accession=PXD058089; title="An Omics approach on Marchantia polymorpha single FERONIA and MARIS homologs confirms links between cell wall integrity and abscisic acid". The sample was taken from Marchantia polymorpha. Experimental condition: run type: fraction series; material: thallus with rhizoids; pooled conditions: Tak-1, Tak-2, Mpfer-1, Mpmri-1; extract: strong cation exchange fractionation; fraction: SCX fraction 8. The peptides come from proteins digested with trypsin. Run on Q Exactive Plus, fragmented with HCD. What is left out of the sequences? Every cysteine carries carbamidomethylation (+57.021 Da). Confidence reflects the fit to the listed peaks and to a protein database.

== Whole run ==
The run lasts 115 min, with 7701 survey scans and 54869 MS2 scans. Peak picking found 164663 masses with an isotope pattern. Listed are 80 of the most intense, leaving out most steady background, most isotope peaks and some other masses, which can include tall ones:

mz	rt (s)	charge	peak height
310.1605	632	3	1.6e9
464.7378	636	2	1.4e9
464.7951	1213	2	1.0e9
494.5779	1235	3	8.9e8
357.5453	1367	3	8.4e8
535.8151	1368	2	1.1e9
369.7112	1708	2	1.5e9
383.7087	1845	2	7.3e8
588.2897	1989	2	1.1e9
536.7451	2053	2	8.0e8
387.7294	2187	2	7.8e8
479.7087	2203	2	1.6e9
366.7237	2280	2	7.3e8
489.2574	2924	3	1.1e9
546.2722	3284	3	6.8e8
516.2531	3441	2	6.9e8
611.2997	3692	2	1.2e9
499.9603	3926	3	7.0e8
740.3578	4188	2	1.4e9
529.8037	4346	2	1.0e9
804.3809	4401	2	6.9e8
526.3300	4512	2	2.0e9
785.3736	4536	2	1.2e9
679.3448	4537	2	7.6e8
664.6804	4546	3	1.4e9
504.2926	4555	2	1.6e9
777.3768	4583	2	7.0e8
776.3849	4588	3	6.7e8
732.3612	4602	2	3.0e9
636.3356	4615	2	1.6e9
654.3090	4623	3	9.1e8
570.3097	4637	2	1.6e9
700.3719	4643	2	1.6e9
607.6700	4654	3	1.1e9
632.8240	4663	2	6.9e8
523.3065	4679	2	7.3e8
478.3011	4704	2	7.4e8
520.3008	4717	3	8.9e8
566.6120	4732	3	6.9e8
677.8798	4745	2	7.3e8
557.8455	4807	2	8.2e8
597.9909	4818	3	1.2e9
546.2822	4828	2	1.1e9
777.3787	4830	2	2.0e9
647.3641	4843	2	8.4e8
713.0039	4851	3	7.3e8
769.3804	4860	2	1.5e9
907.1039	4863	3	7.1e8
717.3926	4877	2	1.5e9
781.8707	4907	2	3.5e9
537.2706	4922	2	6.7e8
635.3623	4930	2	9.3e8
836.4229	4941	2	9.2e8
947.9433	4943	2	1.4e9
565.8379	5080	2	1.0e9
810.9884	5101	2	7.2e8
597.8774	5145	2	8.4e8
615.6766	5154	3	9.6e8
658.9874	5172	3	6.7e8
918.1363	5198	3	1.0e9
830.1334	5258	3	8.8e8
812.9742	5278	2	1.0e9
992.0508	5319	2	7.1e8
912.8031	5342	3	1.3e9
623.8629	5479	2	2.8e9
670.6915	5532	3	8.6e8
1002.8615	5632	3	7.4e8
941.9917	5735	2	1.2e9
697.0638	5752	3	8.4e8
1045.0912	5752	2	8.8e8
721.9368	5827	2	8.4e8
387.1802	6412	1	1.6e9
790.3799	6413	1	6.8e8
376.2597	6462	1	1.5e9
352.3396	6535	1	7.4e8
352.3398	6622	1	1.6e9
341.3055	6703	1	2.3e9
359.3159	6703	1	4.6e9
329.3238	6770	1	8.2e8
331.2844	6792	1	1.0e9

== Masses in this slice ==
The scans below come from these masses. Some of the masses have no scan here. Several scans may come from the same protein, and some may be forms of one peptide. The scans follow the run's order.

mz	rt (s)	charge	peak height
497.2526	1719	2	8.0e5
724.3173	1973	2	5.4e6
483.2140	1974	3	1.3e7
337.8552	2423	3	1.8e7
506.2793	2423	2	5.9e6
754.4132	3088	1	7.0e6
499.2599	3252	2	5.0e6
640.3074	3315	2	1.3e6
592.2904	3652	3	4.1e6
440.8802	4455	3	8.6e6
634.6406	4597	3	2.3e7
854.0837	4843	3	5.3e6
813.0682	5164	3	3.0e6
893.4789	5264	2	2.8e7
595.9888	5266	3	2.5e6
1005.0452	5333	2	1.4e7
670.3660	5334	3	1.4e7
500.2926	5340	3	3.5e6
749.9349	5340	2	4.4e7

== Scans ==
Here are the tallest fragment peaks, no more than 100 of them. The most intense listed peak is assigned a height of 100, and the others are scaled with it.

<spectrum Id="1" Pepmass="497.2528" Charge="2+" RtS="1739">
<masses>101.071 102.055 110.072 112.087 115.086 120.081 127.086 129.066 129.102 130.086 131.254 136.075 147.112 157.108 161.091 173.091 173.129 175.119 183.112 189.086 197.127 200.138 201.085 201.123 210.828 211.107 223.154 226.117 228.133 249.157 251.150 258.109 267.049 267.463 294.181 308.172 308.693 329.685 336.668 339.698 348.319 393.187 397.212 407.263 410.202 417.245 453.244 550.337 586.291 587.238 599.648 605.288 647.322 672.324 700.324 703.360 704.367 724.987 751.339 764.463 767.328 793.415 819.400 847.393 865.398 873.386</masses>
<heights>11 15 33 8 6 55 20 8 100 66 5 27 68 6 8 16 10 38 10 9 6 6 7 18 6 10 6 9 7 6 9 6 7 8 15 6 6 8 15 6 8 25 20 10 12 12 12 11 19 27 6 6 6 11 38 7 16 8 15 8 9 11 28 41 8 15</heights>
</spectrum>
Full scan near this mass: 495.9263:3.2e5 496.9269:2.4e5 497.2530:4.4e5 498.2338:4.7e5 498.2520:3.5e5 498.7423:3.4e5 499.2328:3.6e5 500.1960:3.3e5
Peptide matches:
- AEDRDLFK	75%
Ions assigned:
  102.055 E immonium
  112.087 R-17 immonium
  120.081 F immonium
  129.102 y1-18
  130.086 y1-17
  147.112 y1
  173.091 a2
  201.085 b2
  294.181 y2
  339.698 y5^2+
  397.212 y6^2+
  407.263 y3
  587.238 b5
  672.324 a6
  700.324 b6
  793.415 y6
  819.400 a7
  847.393 b7

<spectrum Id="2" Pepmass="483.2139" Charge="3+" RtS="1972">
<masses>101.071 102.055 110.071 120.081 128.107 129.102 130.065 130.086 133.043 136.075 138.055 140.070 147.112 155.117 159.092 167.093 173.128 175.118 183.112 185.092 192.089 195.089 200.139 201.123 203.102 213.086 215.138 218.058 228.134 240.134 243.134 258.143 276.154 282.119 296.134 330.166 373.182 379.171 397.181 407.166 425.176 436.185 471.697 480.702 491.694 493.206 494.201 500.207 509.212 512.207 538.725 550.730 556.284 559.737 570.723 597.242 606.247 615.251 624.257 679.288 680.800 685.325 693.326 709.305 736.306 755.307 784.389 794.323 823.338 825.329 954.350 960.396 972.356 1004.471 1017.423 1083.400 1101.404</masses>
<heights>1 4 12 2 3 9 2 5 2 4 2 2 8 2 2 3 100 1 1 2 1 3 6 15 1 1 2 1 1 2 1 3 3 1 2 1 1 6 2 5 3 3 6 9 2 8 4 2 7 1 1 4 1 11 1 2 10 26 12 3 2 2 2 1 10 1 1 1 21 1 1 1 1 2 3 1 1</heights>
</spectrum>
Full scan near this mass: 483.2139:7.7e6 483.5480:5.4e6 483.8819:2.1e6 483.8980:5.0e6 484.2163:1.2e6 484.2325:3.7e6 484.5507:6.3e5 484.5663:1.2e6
Peptide matches:
- SLETGHSGWGCEK	99%
Ions assigned:
  102.055 E immonium
  110.071 H immonium
  129.102 y1-18
  130.086 y1-17
  133.043 C(cam) immonium
  147.112 y1
  159.092 W immonium
  167.093 internal-GH-28
  173.128 a2
  183.112 b2-18
  195.089 internal-GH
  201.123 b2
  215.138 internal-LE-28
  218.058 internal-GC
  243.134 internal-LE
  258.143 y2-18
  276.154 y2
  282.119 internal-GHS
  296.134 internal-TGH
  330.166 b3
  425.176 internal-ETGH
  436.185 y3
  471.697 y8-18^2+
  480.702 y8^2+
  493.206 y4
  500.207 y9-18^2+
  509.212 y9^2+
  550.730 y10-18^2+
  559.737 y10^2+
  615.251 y11-18^2+
  624.257 y11^2+
  679.288 y5
  680.800 y12^2+
  736.306 y6
  823.338 y7
  960.396 y8
  1017.423 y9
Looks chimeric with: NIAM(ox)GYVETGNHK [z=3] - b2 228.134, y5 556.284, y6 685.325, y7 784.389, y9 1004.471

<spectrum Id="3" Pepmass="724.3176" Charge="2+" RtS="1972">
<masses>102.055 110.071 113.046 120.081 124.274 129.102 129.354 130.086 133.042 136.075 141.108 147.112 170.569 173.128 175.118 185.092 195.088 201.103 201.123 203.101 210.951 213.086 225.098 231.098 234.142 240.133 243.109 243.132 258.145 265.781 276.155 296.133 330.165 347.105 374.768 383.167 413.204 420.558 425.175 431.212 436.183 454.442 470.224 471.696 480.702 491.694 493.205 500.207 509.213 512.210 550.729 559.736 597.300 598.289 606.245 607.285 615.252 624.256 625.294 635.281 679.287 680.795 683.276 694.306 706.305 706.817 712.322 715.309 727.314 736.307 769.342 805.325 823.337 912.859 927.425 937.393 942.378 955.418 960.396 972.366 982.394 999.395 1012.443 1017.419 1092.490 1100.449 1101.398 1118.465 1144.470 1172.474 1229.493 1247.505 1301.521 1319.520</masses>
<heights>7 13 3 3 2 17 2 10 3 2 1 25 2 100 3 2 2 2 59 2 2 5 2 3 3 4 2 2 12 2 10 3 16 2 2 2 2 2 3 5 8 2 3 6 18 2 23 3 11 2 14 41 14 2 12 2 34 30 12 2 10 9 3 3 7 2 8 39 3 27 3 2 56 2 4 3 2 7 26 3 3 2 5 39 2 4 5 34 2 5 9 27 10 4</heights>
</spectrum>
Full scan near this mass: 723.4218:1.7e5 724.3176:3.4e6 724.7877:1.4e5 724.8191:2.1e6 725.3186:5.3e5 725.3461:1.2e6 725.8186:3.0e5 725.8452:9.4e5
The same neutral mass as scan 2, at another charge and at about the same time. The peaks in common include that scan's y7, y8, y8^2+, y9, y9^2+, y10^2+, y11^2+ and y12^2+.
Peptide matches:
- SLETGHSGWGCEK	99%
Ions assigned:
  102.055 E immonium
  110.071 H immonium
  129.102 y1-18
  130.086 y1-17
  133.042 C(cam) immonium
  147.112 y1
  173.128 a2
  195.088 internal-GH
  201.123 b2
  203.101 internal-ET-28
  213.086 internal-ET-18
  225.098 internal-HS
  231.098 internal-ET
  243.132 internal-LE
  258.145 y2-18
  276.155 y2
  296.133 internal-TGH
  330.165 b3
  383.167 internal-TGHS
  413.204 b4-18
  425.175 internal-ETGH
  431.212 b4
  436.183 y3
  470.224 b5-18
  471.696 y8-18^2+
  480.702 y8^2+
  493.205 y4
  500.207 y9-18^2+
  509.213 y9^2+
  550.729 y10-18^2+
  559.736 y10^2+
  597.300 a6
  607.285 b6-18
  615.252 y11-18^2+
  624.256 y11^2+
  625.294 b6
  679.287 y5
  680.795 y12^2+
  694.306 b7-18
  712.322 b7
  715.309 prec-18^2+
  736.307 y6
  769.342 b8
  805.325 y7-18
  823.337 y7
  927.425 a9
  942.378 y8-18
  955.418 b9
  960.396 y8
  1012.443 b10
  1017.419 y9
  1100.449 y10-18
  1118.465 y10
  1172.474 b11
  1229.493 y11-18
  1247.505 y11
  1301.521 b12

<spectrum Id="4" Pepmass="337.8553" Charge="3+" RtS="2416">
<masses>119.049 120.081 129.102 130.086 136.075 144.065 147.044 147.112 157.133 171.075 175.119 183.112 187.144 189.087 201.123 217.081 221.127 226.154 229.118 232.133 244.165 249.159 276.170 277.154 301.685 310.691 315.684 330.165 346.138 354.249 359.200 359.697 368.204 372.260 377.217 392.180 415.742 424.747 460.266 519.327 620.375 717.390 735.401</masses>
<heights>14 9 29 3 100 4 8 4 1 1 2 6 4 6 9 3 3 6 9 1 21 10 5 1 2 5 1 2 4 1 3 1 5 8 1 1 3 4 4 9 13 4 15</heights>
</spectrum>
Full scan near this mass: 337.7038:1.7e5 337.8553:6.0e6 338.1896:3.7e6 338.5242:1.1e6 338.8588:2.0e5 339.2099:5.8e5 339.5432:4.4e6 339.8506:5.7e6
Peptide matches:
- YLDTFKPK	99%
Ions assigned:
  120.081 F immonium
  129.102 y1-18
  130.086 y1-17
  136.075 Y immonium
  147.112 y1
  189.087 internal-DT-28
  201.123 internal-LD-28
  217.081 internal-DT
  226.154 y2-18
  229.118 internal-LD
  244.165 y2
  249.159 a2
  276.170 internal-FK
  277.154 b2
  301.685 y5-18^2+
  310.691 y5^2+
  330.165 internal-LDT
  354.249 y3-18
  359.200 y6-18^2+
  368.204 y6^2+
  372.260 y3
  377.217 internal-TFK
  392.180 b3
  415.742 y7-18^2+
  424.747 y7^2+
  519.327 y4
  620.375 y5
  717.390 y6-18
  735.401 y6

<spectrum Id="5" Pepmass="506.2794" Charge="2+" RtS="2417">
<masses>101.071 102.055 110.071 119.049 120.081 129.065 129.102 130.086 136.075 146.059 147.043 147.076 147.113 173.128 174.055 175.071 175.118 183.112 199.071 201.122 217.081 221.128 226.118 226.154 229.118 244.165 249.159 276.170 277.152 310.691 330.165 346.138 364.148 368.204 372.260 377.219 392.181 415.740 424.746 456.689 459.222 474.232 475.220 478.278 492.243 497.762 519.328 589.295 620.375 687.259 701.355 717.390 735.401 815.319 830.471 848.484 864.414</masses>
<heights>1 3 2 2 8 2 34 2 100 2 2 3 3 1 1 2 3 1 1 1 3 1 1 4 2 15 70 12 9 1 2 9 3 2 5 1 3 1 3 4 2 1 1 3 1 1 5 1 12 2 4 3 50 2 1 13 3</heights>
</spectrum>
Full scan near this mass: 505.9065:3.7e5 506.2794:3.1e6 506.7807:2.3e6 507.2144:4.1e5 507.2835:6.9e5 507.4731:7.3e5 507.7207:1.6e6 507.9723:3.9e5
The same neutral mass as scan 4, at another charge and at about the same time. Recurring here: scan 4's y2, y3, y4, y5, y5^2+, y6, y6^2+ and y7^2+.
Peptide matches:
- YLDTFKPK	99%
Ions assigned:
  120.081 F immonium
  129.102 y1-18
  130.086 y1-17
  136.075 Y immonium
  147.113 y1
  199.071 internal-DT-18
  201.122 internal-LD-28
  217.081 internal-DT
  226.154 y2-18
  229.118 internal-LD
  244.165 y2
  249.159 a2
  276.170 internal-FK
  277.152 b2
  310.691 y5^2+
  330.165 internal-LDT
  346.138 internal-DTF-18
  364.148 internal-DTF
  368.204 y6^2+
  372.260 y3
  377.219 internal-TFK
  392.181 b3
  415.740 y7-18^2+
  424.746 y7^2+
  475.220 b4-18
  492.243 internal-DTFK
  497.762 prec-17^2+
  519.328 y4
  620.375 y5
  717.390 y6-18
  735.401 y6
  830.471 y7-18
  848.484 y7

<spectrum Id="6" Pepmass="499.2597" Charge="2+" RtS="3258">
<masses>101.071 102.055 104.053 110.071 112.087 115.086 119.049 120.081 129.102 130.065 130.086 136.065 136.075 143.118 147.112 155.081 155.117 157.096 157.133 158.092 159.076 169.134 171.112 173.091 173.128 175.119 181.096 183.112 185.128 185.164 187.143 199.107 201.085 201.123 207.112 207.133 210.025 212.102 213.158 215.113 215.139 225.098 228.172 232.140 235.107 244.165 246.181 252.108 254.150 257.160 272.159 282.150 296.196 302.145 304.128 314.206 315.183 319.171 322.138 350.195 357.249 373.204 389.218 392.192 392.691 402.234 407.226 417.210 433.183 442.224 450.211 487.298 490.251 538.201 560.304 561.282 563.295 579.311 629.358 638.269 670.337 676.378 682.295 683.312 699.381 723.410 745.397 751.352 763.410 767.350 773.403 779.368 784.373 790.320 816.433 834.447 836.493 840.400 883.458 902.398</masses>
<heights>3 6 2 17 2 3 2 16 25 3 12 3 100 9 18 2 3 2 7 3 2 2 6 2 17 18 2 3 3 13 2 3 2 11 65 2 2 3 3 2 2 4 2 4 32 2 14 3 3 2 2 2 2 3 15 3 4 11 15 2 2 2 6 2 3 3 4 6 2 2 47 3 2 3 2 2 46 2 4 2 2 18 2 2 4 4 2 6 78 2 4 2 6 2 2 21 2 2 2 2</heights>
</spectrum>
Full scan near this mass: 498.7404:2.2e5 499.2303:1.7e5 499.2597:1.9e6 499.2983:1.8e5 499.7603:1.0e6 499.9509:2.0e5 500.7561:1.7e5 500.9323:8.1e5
Peptide matches:
- YASLIMSGR	99%
Ions assigned:
  104.053 M immonium
  112.087 R-17 immonium
  136.075 Y immonium
  158.092 y1-17
  159.076 internal-AS
  173.128 internal-SL-28
  175.119 y1
  183.112 internal-SL-18
  201.123 internal-SL
  207.112 a2
  215.113 y2-17
  232.140 y2
  235.107 b2
  254.150 internal-ASL-18
  272.159 internal-ASL
  282.150 y5^2+
  296.196 internal-SLI-18
  302.145 y3-17
  304.128 b3-18
  314.206 internal-SLI
  319.171 y3
  322.138 b3
  373.204 y7-18^2+
  417.210 b4-18
  433.183 y4-17
  450.211 y4
  490.251 prec-18^2+
  563.295 y5
  676.378 y6
  745.397 y7-18
  763.410 y7
  816.433 y8-18
  834.447 y8

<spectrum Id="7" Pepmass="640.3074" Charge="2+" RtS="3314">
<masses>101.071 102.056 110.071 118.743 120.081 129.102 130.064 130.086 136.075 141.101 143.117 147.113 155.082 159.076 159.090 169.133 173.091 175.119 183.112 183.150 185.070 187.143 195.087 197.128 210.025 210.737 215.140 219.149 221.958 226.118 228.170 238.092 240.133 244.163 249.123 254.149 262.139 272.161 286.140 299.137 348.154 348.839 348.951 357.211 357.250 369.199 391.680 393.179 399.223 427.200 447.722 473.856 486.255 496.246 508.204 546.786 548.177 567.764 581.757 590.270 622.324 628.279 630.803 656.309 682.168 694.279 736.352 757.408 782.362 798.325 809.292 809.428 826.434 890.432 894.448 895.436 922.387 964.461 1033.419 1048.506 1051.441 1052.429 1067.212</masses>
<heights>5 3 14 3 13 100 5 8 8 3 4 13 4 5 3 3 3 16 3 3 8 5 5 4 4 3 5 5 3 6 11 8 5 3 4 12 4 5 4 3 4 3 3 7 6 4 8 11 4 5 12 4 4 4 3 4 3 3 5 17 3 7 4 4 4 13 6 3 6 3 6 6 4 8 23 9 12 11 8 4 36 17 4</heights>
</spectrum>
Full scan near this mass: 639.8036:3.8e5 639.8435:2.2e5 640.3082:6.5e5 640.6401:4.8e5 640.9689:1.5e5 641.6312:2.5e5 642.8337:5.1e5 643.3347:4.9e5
Peptide matches:
- VKELDWDMDK selected as M+1	99%
Ions assigned:
  102.056 E immonium
  129.102 y1-18
  130.086 y1-17
  147.113 y1
  159.090 W immonium
  228.170 b2
  262.139 y2
  357.211 b3
  393.179 y3
  486.255 internal-KELD
  508.204 y4
  548.177 internal-DWDM
  581.757 y9-17^2+
  590.270 y9^2+
  630.803 prec-18^2+
  694.279 y5
  922.387 y7
  1033.419 y8-18
  1051.441 y8

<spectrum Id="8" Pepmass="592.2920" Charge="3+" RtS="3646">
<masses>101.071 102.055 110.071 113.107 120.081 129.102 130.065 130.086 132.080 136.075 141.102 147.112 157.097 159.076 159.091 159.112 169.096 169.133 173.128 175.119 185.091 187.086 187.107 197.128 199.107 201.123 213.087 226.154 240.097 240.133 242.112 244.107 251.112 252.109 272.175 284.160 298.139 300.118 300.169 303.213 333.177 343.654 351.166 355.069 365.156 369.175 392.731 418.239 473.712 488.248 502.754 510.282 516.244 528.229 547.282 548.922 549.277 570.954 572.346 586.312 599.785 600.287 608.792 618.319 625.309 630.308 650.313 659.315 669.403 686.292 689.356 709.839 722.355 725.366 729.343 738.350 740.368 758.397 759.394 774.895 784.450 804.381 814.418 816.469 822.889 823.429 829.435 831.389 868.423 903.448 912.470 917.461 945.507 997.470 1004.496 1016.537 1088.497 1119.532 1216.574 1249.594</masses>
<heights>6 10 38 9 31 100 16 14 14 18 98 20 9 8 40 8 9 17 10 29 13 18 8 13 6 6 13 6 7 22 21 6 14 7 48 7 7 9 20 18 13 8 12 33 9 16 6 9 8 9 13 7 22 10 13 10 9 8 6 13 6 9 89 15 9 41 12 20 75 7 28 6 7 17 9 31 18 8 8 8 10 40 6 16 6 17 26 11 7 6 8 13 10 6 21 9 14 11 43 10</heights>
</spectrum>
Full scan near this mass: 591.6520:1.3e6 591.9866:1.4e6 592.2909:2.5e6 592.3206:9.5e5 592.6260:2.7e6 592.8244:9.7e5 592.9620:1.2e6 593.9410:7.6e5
Peptide matches:
- IWGTTPDSIDAAEDRK	99%
Ions assigned:
  102.055 E immonium
  129.102 y1-18
  130.086 y1-17
  147.112 y1
  159.091 W immonium
  272.175 a2
  300.118 internal-PDS
  300.169 b2
  303.213 y2
  418.239 y3
  502.754 y9^2+
  528.229 internal-PDSID
  547.282 y4
  599.785 y11-18^2+
  600.287 y11-18^2+ isotope
  608.792 y11^2+
  618.319 y5
  650.313 y12-18^2+
  659.315 y12^2+
  689.356 y6
  709.839 y13^2+
  729.343 y14-18^2+
  738.350 y14^2+
  804.381 y7
  831.389 y15^2+
  917.461 y8
  1004.496 y9
  1119.532 y10
  1216.574 y11

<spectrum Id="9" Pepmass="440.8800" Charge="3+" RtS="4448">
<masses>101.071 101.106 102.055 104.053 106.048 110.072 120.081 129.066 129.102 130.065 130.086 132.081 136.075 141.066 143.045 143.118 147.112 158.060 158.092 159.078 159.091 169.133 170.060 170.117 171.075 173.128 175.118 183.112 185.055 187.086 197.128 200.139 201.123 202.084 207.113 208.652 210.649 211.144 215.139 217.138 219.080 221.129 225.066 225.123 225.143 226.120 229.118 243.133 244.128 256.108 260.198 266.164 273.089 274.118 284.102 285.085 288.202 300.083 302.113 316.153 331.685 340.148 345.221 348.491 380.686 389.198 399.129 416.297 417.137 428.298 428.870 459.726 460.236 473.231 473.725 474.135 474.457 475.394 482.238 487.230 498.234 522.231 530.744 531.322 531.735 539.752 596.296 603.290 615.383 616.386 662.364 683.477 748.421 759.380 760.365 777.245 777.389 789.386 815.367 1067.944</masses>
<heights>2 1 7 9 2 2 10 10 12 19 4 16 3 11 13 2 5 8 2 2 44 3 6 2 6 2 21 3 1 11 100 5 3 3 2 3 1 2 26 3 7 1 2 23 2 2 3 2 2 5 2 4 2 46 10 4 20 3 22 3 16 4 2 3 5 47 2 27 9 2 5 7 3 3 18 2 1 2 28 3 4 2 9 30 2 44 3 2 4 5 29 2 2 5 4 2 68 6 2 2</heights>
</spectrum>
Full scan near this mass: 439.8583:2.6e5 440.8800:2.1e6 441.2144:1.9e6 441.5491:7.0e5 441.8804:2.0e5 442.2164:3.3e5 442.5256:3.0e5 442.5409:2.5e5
Peptide matches:
- ELDWDMDKLR	99%
Ions assigned:
  101.106 K immonium
  102.055 a1
  104.053 M immonium
  158.092 y1-17
  159.091 W immonium
  175.118 y1
  200.139 y3-17^2+
  201.123 internal-LD-28
  208.652 y3^2+
  215.139 a2
  225.123 b2-18
  229.118 internal-LD
  243.133 b2
  244.128 internal-DK
  266.164 y4^2+
  274.118 internal-DW-28
  288.202 y2
  302.113 internal-DW
  331.685 y5^2+
  340.148 b3-18
  380.686 y6-17^2+
  389.198 y6^2+
  416.297 y3
  417.137 internal-DWD
  473.231 y7-18^2+
  473.725 y7-17^2+
  482.238 y7^2+
  530.744 y8-18^2+
  531.322 y4
  539.752 y8^2+
  596.296 y9^2+
  662.364 y5
  759.380 y6-18
  760.365 y6-17
  777.389 y6

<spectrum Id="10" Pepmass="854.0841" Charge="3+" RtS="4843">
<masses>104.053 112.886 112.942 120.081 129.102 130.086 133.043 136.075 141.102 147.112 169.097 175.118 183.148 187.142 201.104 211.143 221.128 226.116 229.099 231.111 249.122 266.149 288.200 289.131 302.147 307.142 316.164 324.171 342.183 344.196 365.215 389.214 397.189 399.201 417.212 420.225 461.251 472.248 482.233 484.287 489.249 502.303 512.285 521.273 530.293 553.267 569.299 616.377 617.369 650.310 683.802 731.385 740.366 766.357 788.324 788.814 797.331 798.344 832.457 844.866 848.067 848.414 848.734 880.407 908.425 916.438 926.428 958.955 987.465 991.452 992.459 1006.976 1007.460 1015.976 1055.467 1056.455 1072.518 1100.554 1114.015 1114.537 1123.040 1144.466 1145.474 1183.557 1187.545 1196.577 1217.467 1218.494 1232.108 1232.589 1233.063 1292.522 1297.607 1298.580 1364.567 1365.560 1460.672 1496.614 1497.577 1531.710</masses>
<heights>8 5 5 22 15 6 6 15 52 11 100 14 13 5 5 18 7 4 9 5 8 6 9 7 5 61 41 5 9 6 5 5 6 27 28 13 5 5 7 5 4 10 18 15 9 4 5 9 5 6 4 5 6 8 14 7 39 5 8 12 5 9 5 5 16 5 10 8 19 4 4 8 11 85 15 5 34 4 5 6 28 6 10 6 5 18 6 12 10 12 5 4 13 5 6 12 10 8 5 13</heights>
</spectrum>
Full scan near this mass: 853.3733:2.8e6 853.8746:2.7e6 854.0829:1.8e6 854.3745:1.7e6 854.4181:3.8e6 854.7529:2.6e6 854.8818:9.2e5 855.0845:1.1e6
Peptide matches:
- PAFTLGGTGGGIAYNKEEFETICK	99%
Ions assigned:
  120.081 F immonium
  129.102 y1-18
  130.086 y1-17
  133.043 C(cam) immonium
  136.075 Y immonium
  141.102 a2
  147.112 y1
  169.097 b2
  221.128 internal-FT-28
  231.111 internal-FT-18
  249.122 internal-FT
  289.131 y2-18
  307.142 y2
  316.164 b3
  389.214 a4
  399.201 y6^2+
  417.212 b4
  420.225 y3
  502.303 a5
  512.285 b5-18
  521.273 y4
  530.293 b5
  569.299 b6-18
  650.310 y5
  766.357 y12^2+
  848.067 prec-18^3+
  848.414 prec-17^3+
  908.425 y16^2+
  916.438 b11
  926.428 y7
  958.955 y17^2+
  987.465 y18^2+
  1006.976 y19-18^2+
  1007.460 y19-17^2+
  1015.976 y19^2+
  1055.467 y8
  1072.518 y20^2+
  1114.537 y21-17^2+
  1123.040 y21^2+
  1183.557 y9
  1196.577 y22^2+
  1297.607 y10
  1460.672 y11
  1531.710 y12

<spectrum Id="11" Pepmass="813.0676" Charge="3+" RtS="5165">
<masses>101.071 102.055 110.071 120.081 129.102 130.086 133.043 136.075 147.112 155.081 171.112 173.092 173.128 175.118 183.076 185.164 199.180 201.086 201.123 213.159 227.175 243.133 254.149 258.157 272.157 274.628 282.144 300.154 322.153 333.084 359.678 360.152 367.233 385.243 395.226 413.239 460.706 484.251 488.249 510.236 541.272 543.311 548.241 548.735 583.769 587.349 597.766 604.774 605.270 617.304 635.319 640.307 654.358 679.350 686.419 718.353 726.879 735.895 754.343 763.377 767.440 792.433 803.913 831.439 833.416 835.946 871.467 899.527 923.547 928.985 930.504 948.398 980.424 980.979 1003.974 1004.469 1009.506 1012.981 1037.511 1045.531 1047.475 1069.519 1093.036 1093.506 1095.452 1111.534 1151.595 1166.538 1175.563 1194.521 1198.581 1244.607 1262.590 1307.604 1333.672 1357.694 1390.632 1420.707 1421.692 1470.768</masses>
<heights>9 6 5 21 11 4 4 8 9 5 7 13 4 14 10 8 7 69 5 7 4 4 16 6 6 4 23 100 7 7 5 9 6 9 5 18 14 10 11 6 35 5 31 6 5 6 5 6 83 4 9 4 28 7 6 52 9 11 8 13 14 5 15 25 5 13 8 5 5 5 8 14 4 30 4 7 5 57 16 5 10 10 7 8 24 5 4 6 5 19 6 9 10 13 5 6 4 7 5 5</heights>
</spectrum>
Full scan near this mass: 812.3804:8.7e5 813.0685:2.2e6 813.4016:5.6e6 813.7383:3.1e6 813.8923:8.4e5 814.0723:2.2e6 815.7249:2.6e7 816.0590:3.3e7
Peptide matches:
- EAVLPFDKFQGCDVILGPEM(ox)R	99%
Ions assigned:
  101.071 Q immonium
  102.055 a1
  120.081 F immonium
  133.043 C(cam) immonium
  155.081 internal-GP
  171.112 internal-AV
  173.092 a2
  175.118 y1
  183.076 b2-18
  185.164 internal-VL-28
  199.180 internal-IL-28
  201.086 b2
  213.159 internal-VL
  227.175 internal-IL
  258.157 y2-64
  272.157 a3
  274.628 y4^2+
  282.144 b3-18
  300.154 b3
  322.153 y2
  333.084 internal-GCD
  359.678 y6^2+
  360.152 internal-PFD
  385.243 a4
  395.226 b4-18
  413.239 b4
  484.251 y4-64
  488.249 internal-PFDK
  541.272 y5-64
  548.241 y4
  605.270 y5
  635.319 internal-PFDKF
  654.358 y6-64
  718.353 y6
  754.343 b13^2+
  763.377 internal-PFDKFQ
  767.440 y7-64
  831.439 y7
  833.416 y14^2+
  930.504 y8
  980.979 y17-64^2+
  1003.974 y17-18^2+
  1004.469 y17-17^2+
  1012.981 y17^2+
  1045.531 y9
  1069.519 y18^2+
  1198.581 y11-64
  1262.590 y11
  1390.632 y12

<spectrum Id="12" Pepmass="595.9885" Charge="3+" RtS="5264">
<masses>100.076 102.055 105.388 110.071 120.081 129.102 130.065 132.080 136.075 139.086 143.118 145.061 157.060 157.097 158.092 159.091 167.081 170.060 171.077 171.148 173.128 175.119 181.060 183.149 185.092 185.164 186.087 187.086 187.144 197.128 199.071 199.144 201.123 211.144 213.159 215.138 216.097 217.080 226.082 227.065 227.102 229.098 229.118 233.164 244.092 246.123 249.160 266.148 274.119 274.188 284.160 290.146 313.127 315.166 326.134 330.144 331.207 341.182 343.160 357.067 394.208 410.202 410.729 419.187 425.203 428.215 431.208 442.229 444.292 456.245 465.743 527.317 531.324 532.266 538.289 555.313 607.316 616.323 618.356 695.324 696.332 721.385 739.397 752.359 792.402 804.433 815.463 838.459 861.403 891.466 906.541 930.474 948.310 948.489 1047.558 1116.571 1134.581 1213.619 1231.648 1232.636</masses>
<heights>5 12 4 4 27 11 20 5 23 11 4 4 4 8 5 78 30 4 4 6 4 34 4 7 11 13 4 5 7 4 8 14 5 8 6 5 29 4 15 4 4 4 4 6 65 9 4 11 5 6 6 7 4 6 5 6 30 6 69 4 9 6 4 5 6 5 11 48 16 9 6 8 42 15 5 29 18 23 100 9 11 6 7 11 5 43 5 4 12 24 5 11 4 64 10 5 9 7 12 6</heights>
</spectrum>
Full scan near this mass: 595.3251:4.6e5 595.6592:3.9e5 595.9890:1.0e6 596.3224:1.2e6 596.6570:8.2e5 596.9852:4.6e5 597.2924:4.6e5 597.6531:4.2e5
Peptide matches:
- NEVVLPSVGSWSSLGVR	99%
Ions assigned:
  102.055 E immonium
  129.102 internal-VG-28
  145.061 internal-GS
  157.097 internal-VG
  158.092 y1-17
  159.091 W immonium
  167.081 internal-PS-18
  171.148 internal-VV-28
  173.128 internal-SL-28
  175.119 y1
  183.149 internal-LP-28
  185.092 internal-PS
  185.164 internal-VL-28
  199.144 internal-VV
  201.123 internal-SL
  211.144 internal-LP
  213.159 internal-VL
  216.097 a2
  226.082 b2-18
  227.065 b2-17
  229.118 internal-EV
  244.092 b2
  246.123 internal-SW-28
  266.148 internal-PSV-18
  274.119 internal-SW
  274.188 y2
  284.160 internal-PSV
  315.166 a3
  326.134 b3-17
  331.207 y3
  341.182 internal-PSVG
  343.160 b3
  394.208 y7-17^2+
  425.203 b4-17
  428.215 internal-PSVGS
  442.229 b4
  444.292 y4
  465.743 y9-18^2+
  527.317 a5
  531.324 y5
  538.289 b5-17
  555.313 b5
  607.316 y12-18^2+
  616.323 y12^2+
  618.356 y6
  721.385 b7-18
  739.397 b7
  804.433 y7
  838.459 b8
  891.466 y8
  930.474 y9-18
  948.489 y9
  1047.558 y10
  1116.571 y11-18
  1134.581 y11
  1213.619 y12-18
  1231.648 y12

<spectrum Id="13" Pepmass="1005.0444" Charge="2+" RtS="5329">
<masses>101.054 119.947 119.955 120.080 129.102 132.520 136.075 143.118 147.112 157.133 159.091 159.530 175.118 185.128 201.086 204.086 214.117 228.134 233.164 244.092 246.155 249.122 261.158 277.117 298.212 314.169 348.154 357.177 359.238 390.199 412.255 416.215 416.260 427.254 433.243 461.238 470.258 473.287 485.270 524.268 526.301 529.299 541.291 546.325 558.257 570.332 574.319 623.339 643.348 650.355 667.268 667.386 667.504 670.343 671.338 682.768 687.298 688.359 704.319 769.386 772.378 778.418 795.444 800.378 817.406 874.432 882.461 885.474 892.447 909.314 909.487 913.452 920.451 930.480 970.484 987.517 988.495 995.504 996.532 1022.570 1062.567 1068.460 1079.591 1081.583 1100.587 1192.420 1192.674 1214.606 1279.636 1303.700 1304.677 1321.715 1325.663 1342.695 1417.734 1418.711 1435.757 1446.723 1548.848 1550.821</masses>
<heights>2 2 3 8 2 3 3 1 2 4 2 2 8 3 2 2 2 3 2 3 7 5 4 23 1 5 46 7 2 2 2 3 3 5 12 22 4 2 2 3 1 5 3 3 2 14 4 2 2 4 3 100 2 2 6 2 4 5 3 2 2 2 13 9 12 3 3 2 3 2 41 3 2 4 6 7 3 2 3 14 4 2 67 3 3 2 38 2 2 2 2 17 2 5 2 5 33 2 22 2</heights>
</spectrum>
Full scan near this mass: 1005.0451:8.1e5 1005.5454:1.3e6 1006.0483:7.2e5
Peptide matches:
- FEAILNELGINQPPGGIAR	99%
Ions assigned:
  120.080 F immonium
  157.133 internal-AI-28
  175.118 y1
  185.128 internal-AI
  201.086 internal-EA
  228.134 internal-LN
  244.092 internal-NE
  246.155 y2
  249.122 a2
  277.117 b2
  298.212 internal-AIL
  314.169 internal-EAI
  348.154 b3
  357.177 internal-LNE
  359.238 y3
  412.255 internal-AILN
  416.260 y4
  427.254 internal-EAIL
  433.243 a4
  461.238 b4
  470.258 internal-ILNE
  546.325 a5
  570.332 y6
  574.319 b5
  650.355 y7-17
  667.386 y7
  671.338 b6-17
  688.359 b6
  778.418 y8-17
  795.444 y8
  800.378 b7-17
  817.406 b7
  909.487 y9
  970.484 b9-17
  987.517 b9
  996.532 prec-17^2+
  1022.570 y10
  1062.567 y11-17
  1079.591 y11
  1100.587 b10
  1192.674 y12
  1303.700 y13-18
  1321.715 y13
  1325.663 b12-17
  1342.695 b12
  1435.757 y14
  1548.848 y15

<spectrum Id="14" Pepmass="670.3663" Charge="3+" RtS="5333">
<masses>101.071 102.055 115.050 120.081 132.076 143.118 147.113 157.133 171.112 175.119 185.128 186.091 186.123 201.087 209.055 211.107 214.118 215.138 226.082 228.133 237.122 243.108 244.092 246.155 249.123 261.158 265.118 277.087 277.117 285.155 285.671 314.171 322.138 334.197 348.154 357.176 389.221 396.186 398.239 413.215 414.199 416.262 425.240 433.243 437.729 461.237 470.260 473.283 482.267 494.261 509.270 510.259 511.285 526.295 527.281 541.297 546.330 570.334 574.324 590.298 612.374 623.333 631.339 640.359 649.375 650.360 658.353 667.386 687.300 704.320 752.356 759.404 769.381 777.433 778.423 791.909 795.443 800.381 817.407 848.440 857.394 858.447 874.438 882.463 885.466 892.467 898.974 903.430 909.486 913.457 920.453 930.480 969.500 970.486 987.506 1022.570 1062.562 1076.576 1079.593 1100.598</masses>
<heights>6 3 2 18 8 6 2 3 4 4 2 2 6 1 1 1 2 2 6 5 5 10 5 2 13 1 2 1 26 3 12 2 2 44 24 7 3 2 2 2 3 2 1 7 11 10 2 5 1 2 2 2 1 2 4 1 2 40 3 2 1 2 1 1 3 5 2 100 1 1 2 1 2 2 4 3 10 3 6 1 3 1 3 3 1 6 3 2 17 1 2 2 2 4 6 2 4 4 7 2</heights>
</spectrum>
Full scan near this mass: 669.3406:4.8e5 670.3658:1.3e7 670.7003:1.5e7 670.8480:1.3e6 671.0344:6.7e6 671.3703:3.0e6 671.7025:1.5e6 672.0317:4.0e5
The same neutral mass as scan 13, at another charge and at about the same time. Shared peaks include scan 13's y2, y4, y6, y7, y8, y9, y10 and y11.
Peptide matches:
- FEAILNELGINQPPGGIAR	99%
Ions assigned:
  101.071 Q immonium
  102.055 E immonium
  115.050 internal-GG
  120.081 F immonium
  143.118 internal-LG-28
  157.133 internal-AI-28
  171.112 internal-LG
  175.119 y1
  185.128 internal-AI
  201.087 internal-EA
  226.082 internal-NE-18
  228.133 internal-LN
  243.108 internal-NQ
  244.092 internal-NE
  246.155 y2
  249.123 a2
  277.117 b2
  285.155 internal-GIN
  285.671 y6^2+
  314.171 internal-EAI
  334.197 y7^2+
  348.154 b3
  357.176 internal-LNE
  398.239 internal-LGIN
  413.215 internal-GINQ
  414.199 internal-NELG
  416.262 y4
  433.243 a4
  461.237 b4
  470.260 internal-ILNE
  473.283 y5
  546.330 a5
  570.334 y6
  574.324 b5
  650.360 y7-17
  667.386 y7
  778.423 y8-17
  795.443 y8
  800.381 b7-17
  817.407 b7
  892.467 y9-17
  909.486 y9
  913.457 b8-17
  969.500 b9-18
  970.486 b9-17
  987.506 b9
  1022.570 y10
  1062.562 y11-17
  1079.593 y11
  1100.598 b10
Looks chimeric with: TYGFLTPDLWK [z=2] - y1 147.113, b2 265.118, b3 322.138, y5 658.353, y6 759.404, y9 1076.576

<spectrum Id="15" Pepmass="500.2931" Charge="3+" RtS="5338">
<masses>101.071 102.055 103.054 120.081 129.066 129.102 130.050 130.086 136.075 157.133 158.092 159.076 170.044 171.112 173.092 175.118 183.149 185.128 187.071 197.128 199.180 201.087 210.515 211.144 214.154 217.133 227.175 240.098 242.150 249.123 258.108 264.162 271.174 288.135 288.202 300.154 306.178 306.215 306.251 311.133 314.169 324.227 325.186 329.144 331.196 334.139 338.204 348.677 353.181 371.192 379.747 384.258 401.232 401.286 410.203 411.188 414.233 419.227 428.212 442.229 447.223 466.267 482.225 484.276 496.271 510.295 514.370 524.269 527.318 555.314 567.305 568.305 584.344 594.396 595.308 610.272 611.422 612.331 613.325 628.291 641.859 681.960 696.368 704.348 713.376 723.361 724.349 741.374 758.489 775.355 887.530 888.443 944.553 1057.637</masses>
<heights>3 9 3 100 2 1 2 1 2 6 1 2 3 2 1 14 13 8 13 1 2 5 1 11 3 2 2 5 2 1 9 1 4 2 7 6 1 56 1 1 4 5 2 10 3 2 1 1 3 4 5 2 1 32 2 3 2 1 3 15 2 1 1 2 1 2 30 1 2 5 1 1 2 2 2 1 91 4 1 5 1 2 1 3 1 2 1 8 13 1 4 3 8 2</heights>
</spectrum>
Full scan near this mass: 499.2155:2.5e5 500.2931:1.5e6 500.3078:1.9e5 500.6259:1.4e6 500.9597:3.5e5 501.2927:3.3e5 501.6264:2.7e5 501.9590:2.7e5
Peptide matches:
- IAEQIGEFPLIIR	99%
Ions assigned:
  101.071 Q immonium
  102.055 E immonium
  120.081 F immonium
  157.133 a2
  158.092 y1-17
  159.076 internal-GE-28
  171.112 internal-IG
  173.092 internal-AE-28
  175.118 y1
  183.149 internal-PL-28
  185.128 b2
  187.071 internal-GE
  199.180 internal-LI-28
  201.087 internal-AE
  211.144 internal-PL
  214.154 internal-QI-28
  227.175 internal-LI
  240.098 internal-EQ-18
  242.150 internal-QI
  258.108 internal-EQ
  271.174 y2-17
  288.202 y2
  300.154 internal-IGE
  306.215 y5^2+
  311.133 internal-AEQ-18
  314.169 b3
  324.227 internal-PLI
  329.144 internal-AEQ
  334.139 internal-GEF
  353.181 internal-EQI-18
  371.192 internal-EQI
  379.747 y6^2+
  384.258 y3-17
  401.286 y3
  414.233 a4
  428.212 internal-EQIG
  442.229 b4
  447.223 internal-IGEF
  514.370 y4
  527.318 a5
  555.314 b5
  584.344 y10-18^2+
  594.396 y5-17
  595.308 b6-17
  611.422 y5
  612.331 b6
  713.376 a7
  723.361 b7-18
  724.349 b7-17
  741.374 b7
  758.489 y6
  887.530 y7
  888.443 b8
  944.553 y8
  1057.637 y9

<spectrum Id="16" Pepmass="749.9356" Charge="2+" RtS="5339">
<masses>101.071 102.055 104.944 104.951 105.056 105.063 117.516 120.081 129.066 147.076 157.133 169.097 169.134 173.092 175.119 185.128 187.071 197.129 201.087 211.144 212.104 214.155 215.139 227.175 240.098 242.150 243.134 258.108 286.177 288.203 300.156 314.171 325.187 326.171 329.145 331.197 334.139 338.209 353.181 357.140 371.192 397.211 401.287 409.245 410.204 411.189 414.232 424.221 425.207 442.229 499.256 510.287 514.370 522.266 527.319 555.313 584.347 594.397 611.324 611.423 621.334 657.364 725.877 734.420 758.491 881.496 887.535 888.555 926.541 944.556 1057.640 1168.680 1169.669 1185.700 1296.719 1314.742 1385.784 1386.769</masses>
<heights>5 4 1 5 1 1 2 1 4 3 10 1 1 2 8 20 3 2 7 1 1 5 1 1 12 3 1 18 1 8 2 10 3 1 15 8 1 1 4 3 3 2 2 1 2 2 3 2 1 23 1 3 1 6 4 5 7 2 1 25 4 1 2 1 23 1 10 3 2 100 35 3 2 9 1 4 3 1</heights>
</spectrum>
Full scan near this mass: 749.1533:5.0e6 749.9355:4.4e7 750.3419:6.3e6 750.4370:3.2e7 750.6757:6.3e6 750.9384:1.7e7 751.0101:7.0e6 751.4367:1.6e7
The same neutral mass as scan 15, at another charge and at about the same time. Recurring here: scan 15's y2, y3, y4, y5, y6, y7, y8 and y9.
Peptide matches:
- IAEQIGEFPLIIR	99%
Ions assigned:
  101.071 Q immonium
  102.055 E immonium
  120.081 F immonium
  157.133 a2
  173.092 internal-AE-28
  175.119 y1
  185.128 b2
  187.071 internal-GE
  201.087 internal-AE
  211.144 internal-PL
  214.155 internal-QI-28
  227.175 internal-LI
  240.098 internal-EQ-18
  242.150 internal-QI
  258.108 internal-EQ
  286.177 a3
  288.203 y2
  300.156 internal-IGE
  314.171 b3
  329.145 internal-AEQ
  334.139 internal-GEF
  353.181 internal-EQI-18
  371.192 internal-EQI
  401.287 y3
  414.232 a4
  424.221 b4-18
  425.207 b4-17
  442.229 b4
  514.370 y4
  527.319 a5
  555.313 b5
  584.347 y10-18^2+
  594.397 y5-17
  611.423 y5
  758.491 y6
  887.535 y7
  926.541 y8-18
  944.556 y8
  1057.640 y9
  1168.680 y10-17
  1185.700 y10
  1314.742 y11
  1385.784 y12

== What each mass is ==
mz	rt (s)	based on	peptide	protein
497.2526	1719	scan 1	AEDRDLFK (uncertain)	Carbamoyl phosphate synthase arginine-specific large chain, chloroplastic (A0A176WNZ6), if the peptide is right
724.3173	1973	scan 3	SLETGHSGWGCEK	Carbamoyl phosphate synthase arginine-specific large chain, chloroplastic (A0A176WNZ6)
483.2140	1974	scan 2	SLETGHSGWGCEK	Carbamoyl phosphate synthase arginine-specific large chain, chloroplastic (A0A176WNZ6)
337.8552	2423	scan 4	YLDTFKPK	Carbamoyl phosphate synthase arginine-specific large chain, chloroplastic (A0A176WNZ6)
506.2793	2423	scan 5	YLDTFKPK	Carbamoyl phosphate synthase arginine-specific large chain, chloroplastic (A0A176WNZ6)
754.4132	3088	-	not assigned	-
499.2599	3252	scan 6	YASLIMSGR	Carbamoyl phosphate synthase arginine-specific large chain, chloroplastic (A0A176WNZ6)
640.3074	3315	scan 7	VKELDWDMDK selected as M+1	Carbamoyl phosphate synthase arginine-specific large chain, chloroplastic (A0A176WNZ6)
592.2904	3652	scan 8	IWGTTPDSIDAAEDRK	Carbamoyl phosphate synthase arginine-specific large chain, chloroplastic (A0A176WNZ6)
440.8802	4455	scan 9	ELDWDMDKLR	Carbamoyl phosphate synthase arginine-specific large chain, chloroplastic (A0A176WNZ6)
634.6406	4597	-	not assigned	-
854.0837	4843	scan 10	PAFTLGGTGGGIAYNKEEFETICK	Carbamoyl phosphate synthase arginine-specific large chain, chloroplastic (A0A176WNZ6)
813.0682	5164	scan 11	EAVLPFDKFQGCDVILGPEM(ox)R	Carbamoyl phosphate synthase arginine-specific large chain, chloroplastic (A0A176WNZ6)
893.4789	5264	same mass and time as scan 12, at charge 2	NEVVLPSVGSWSSLGVR	Carbamoyl phosphate synthase arginine-specific large chain, chloroplastic (A0A176WNZ6)
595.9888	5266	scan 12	NEVVLPSVGSWSSLGVR	Carbamoyl phosphate synthase arginine-specific large chain, chloroplastic (A0A176WNZ6)
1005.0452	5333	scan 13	FEAILNELGINQPPGGIAR	Carbamoyl phosphate synthase arginine-specific large chain, chloroplastic (A0A176WNZ6)
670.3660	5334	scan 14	FEAILNELGINQPPGGIAR	Carbamoyl phosphate synthase arginine-specific large chain, chloroplastic (A0A176WNZ6)
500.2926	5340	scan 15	IAEQIGEFPLIIR	Carbamoyl phosphate synthase arginine-specific large chain, chloroplastic (A0A176WNZ6)
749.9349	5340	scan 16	IAEQIGEFPLIIR	Carbamoyl phosphate synthase arginine-specific large chain, chloroplastic (A0A176WNZ6)

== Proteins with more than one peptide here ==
- Scans 2, 3, 4, 5, 6, 7, 8, 9, 10, 11, 12, 13, 14, 15 and 16: 11 peptides of Carbamoyl phosphate synthase arginine-specific large chain, chloroplastic (AXG93_1587s1090, A0A176WNZ6). These scans cover residues 99-115, 273-309, 516-540, 771-778, 788-803, 805-823, 993-1001 and 1021-1041 of its 1210 residues. Scan 1 may belong here too.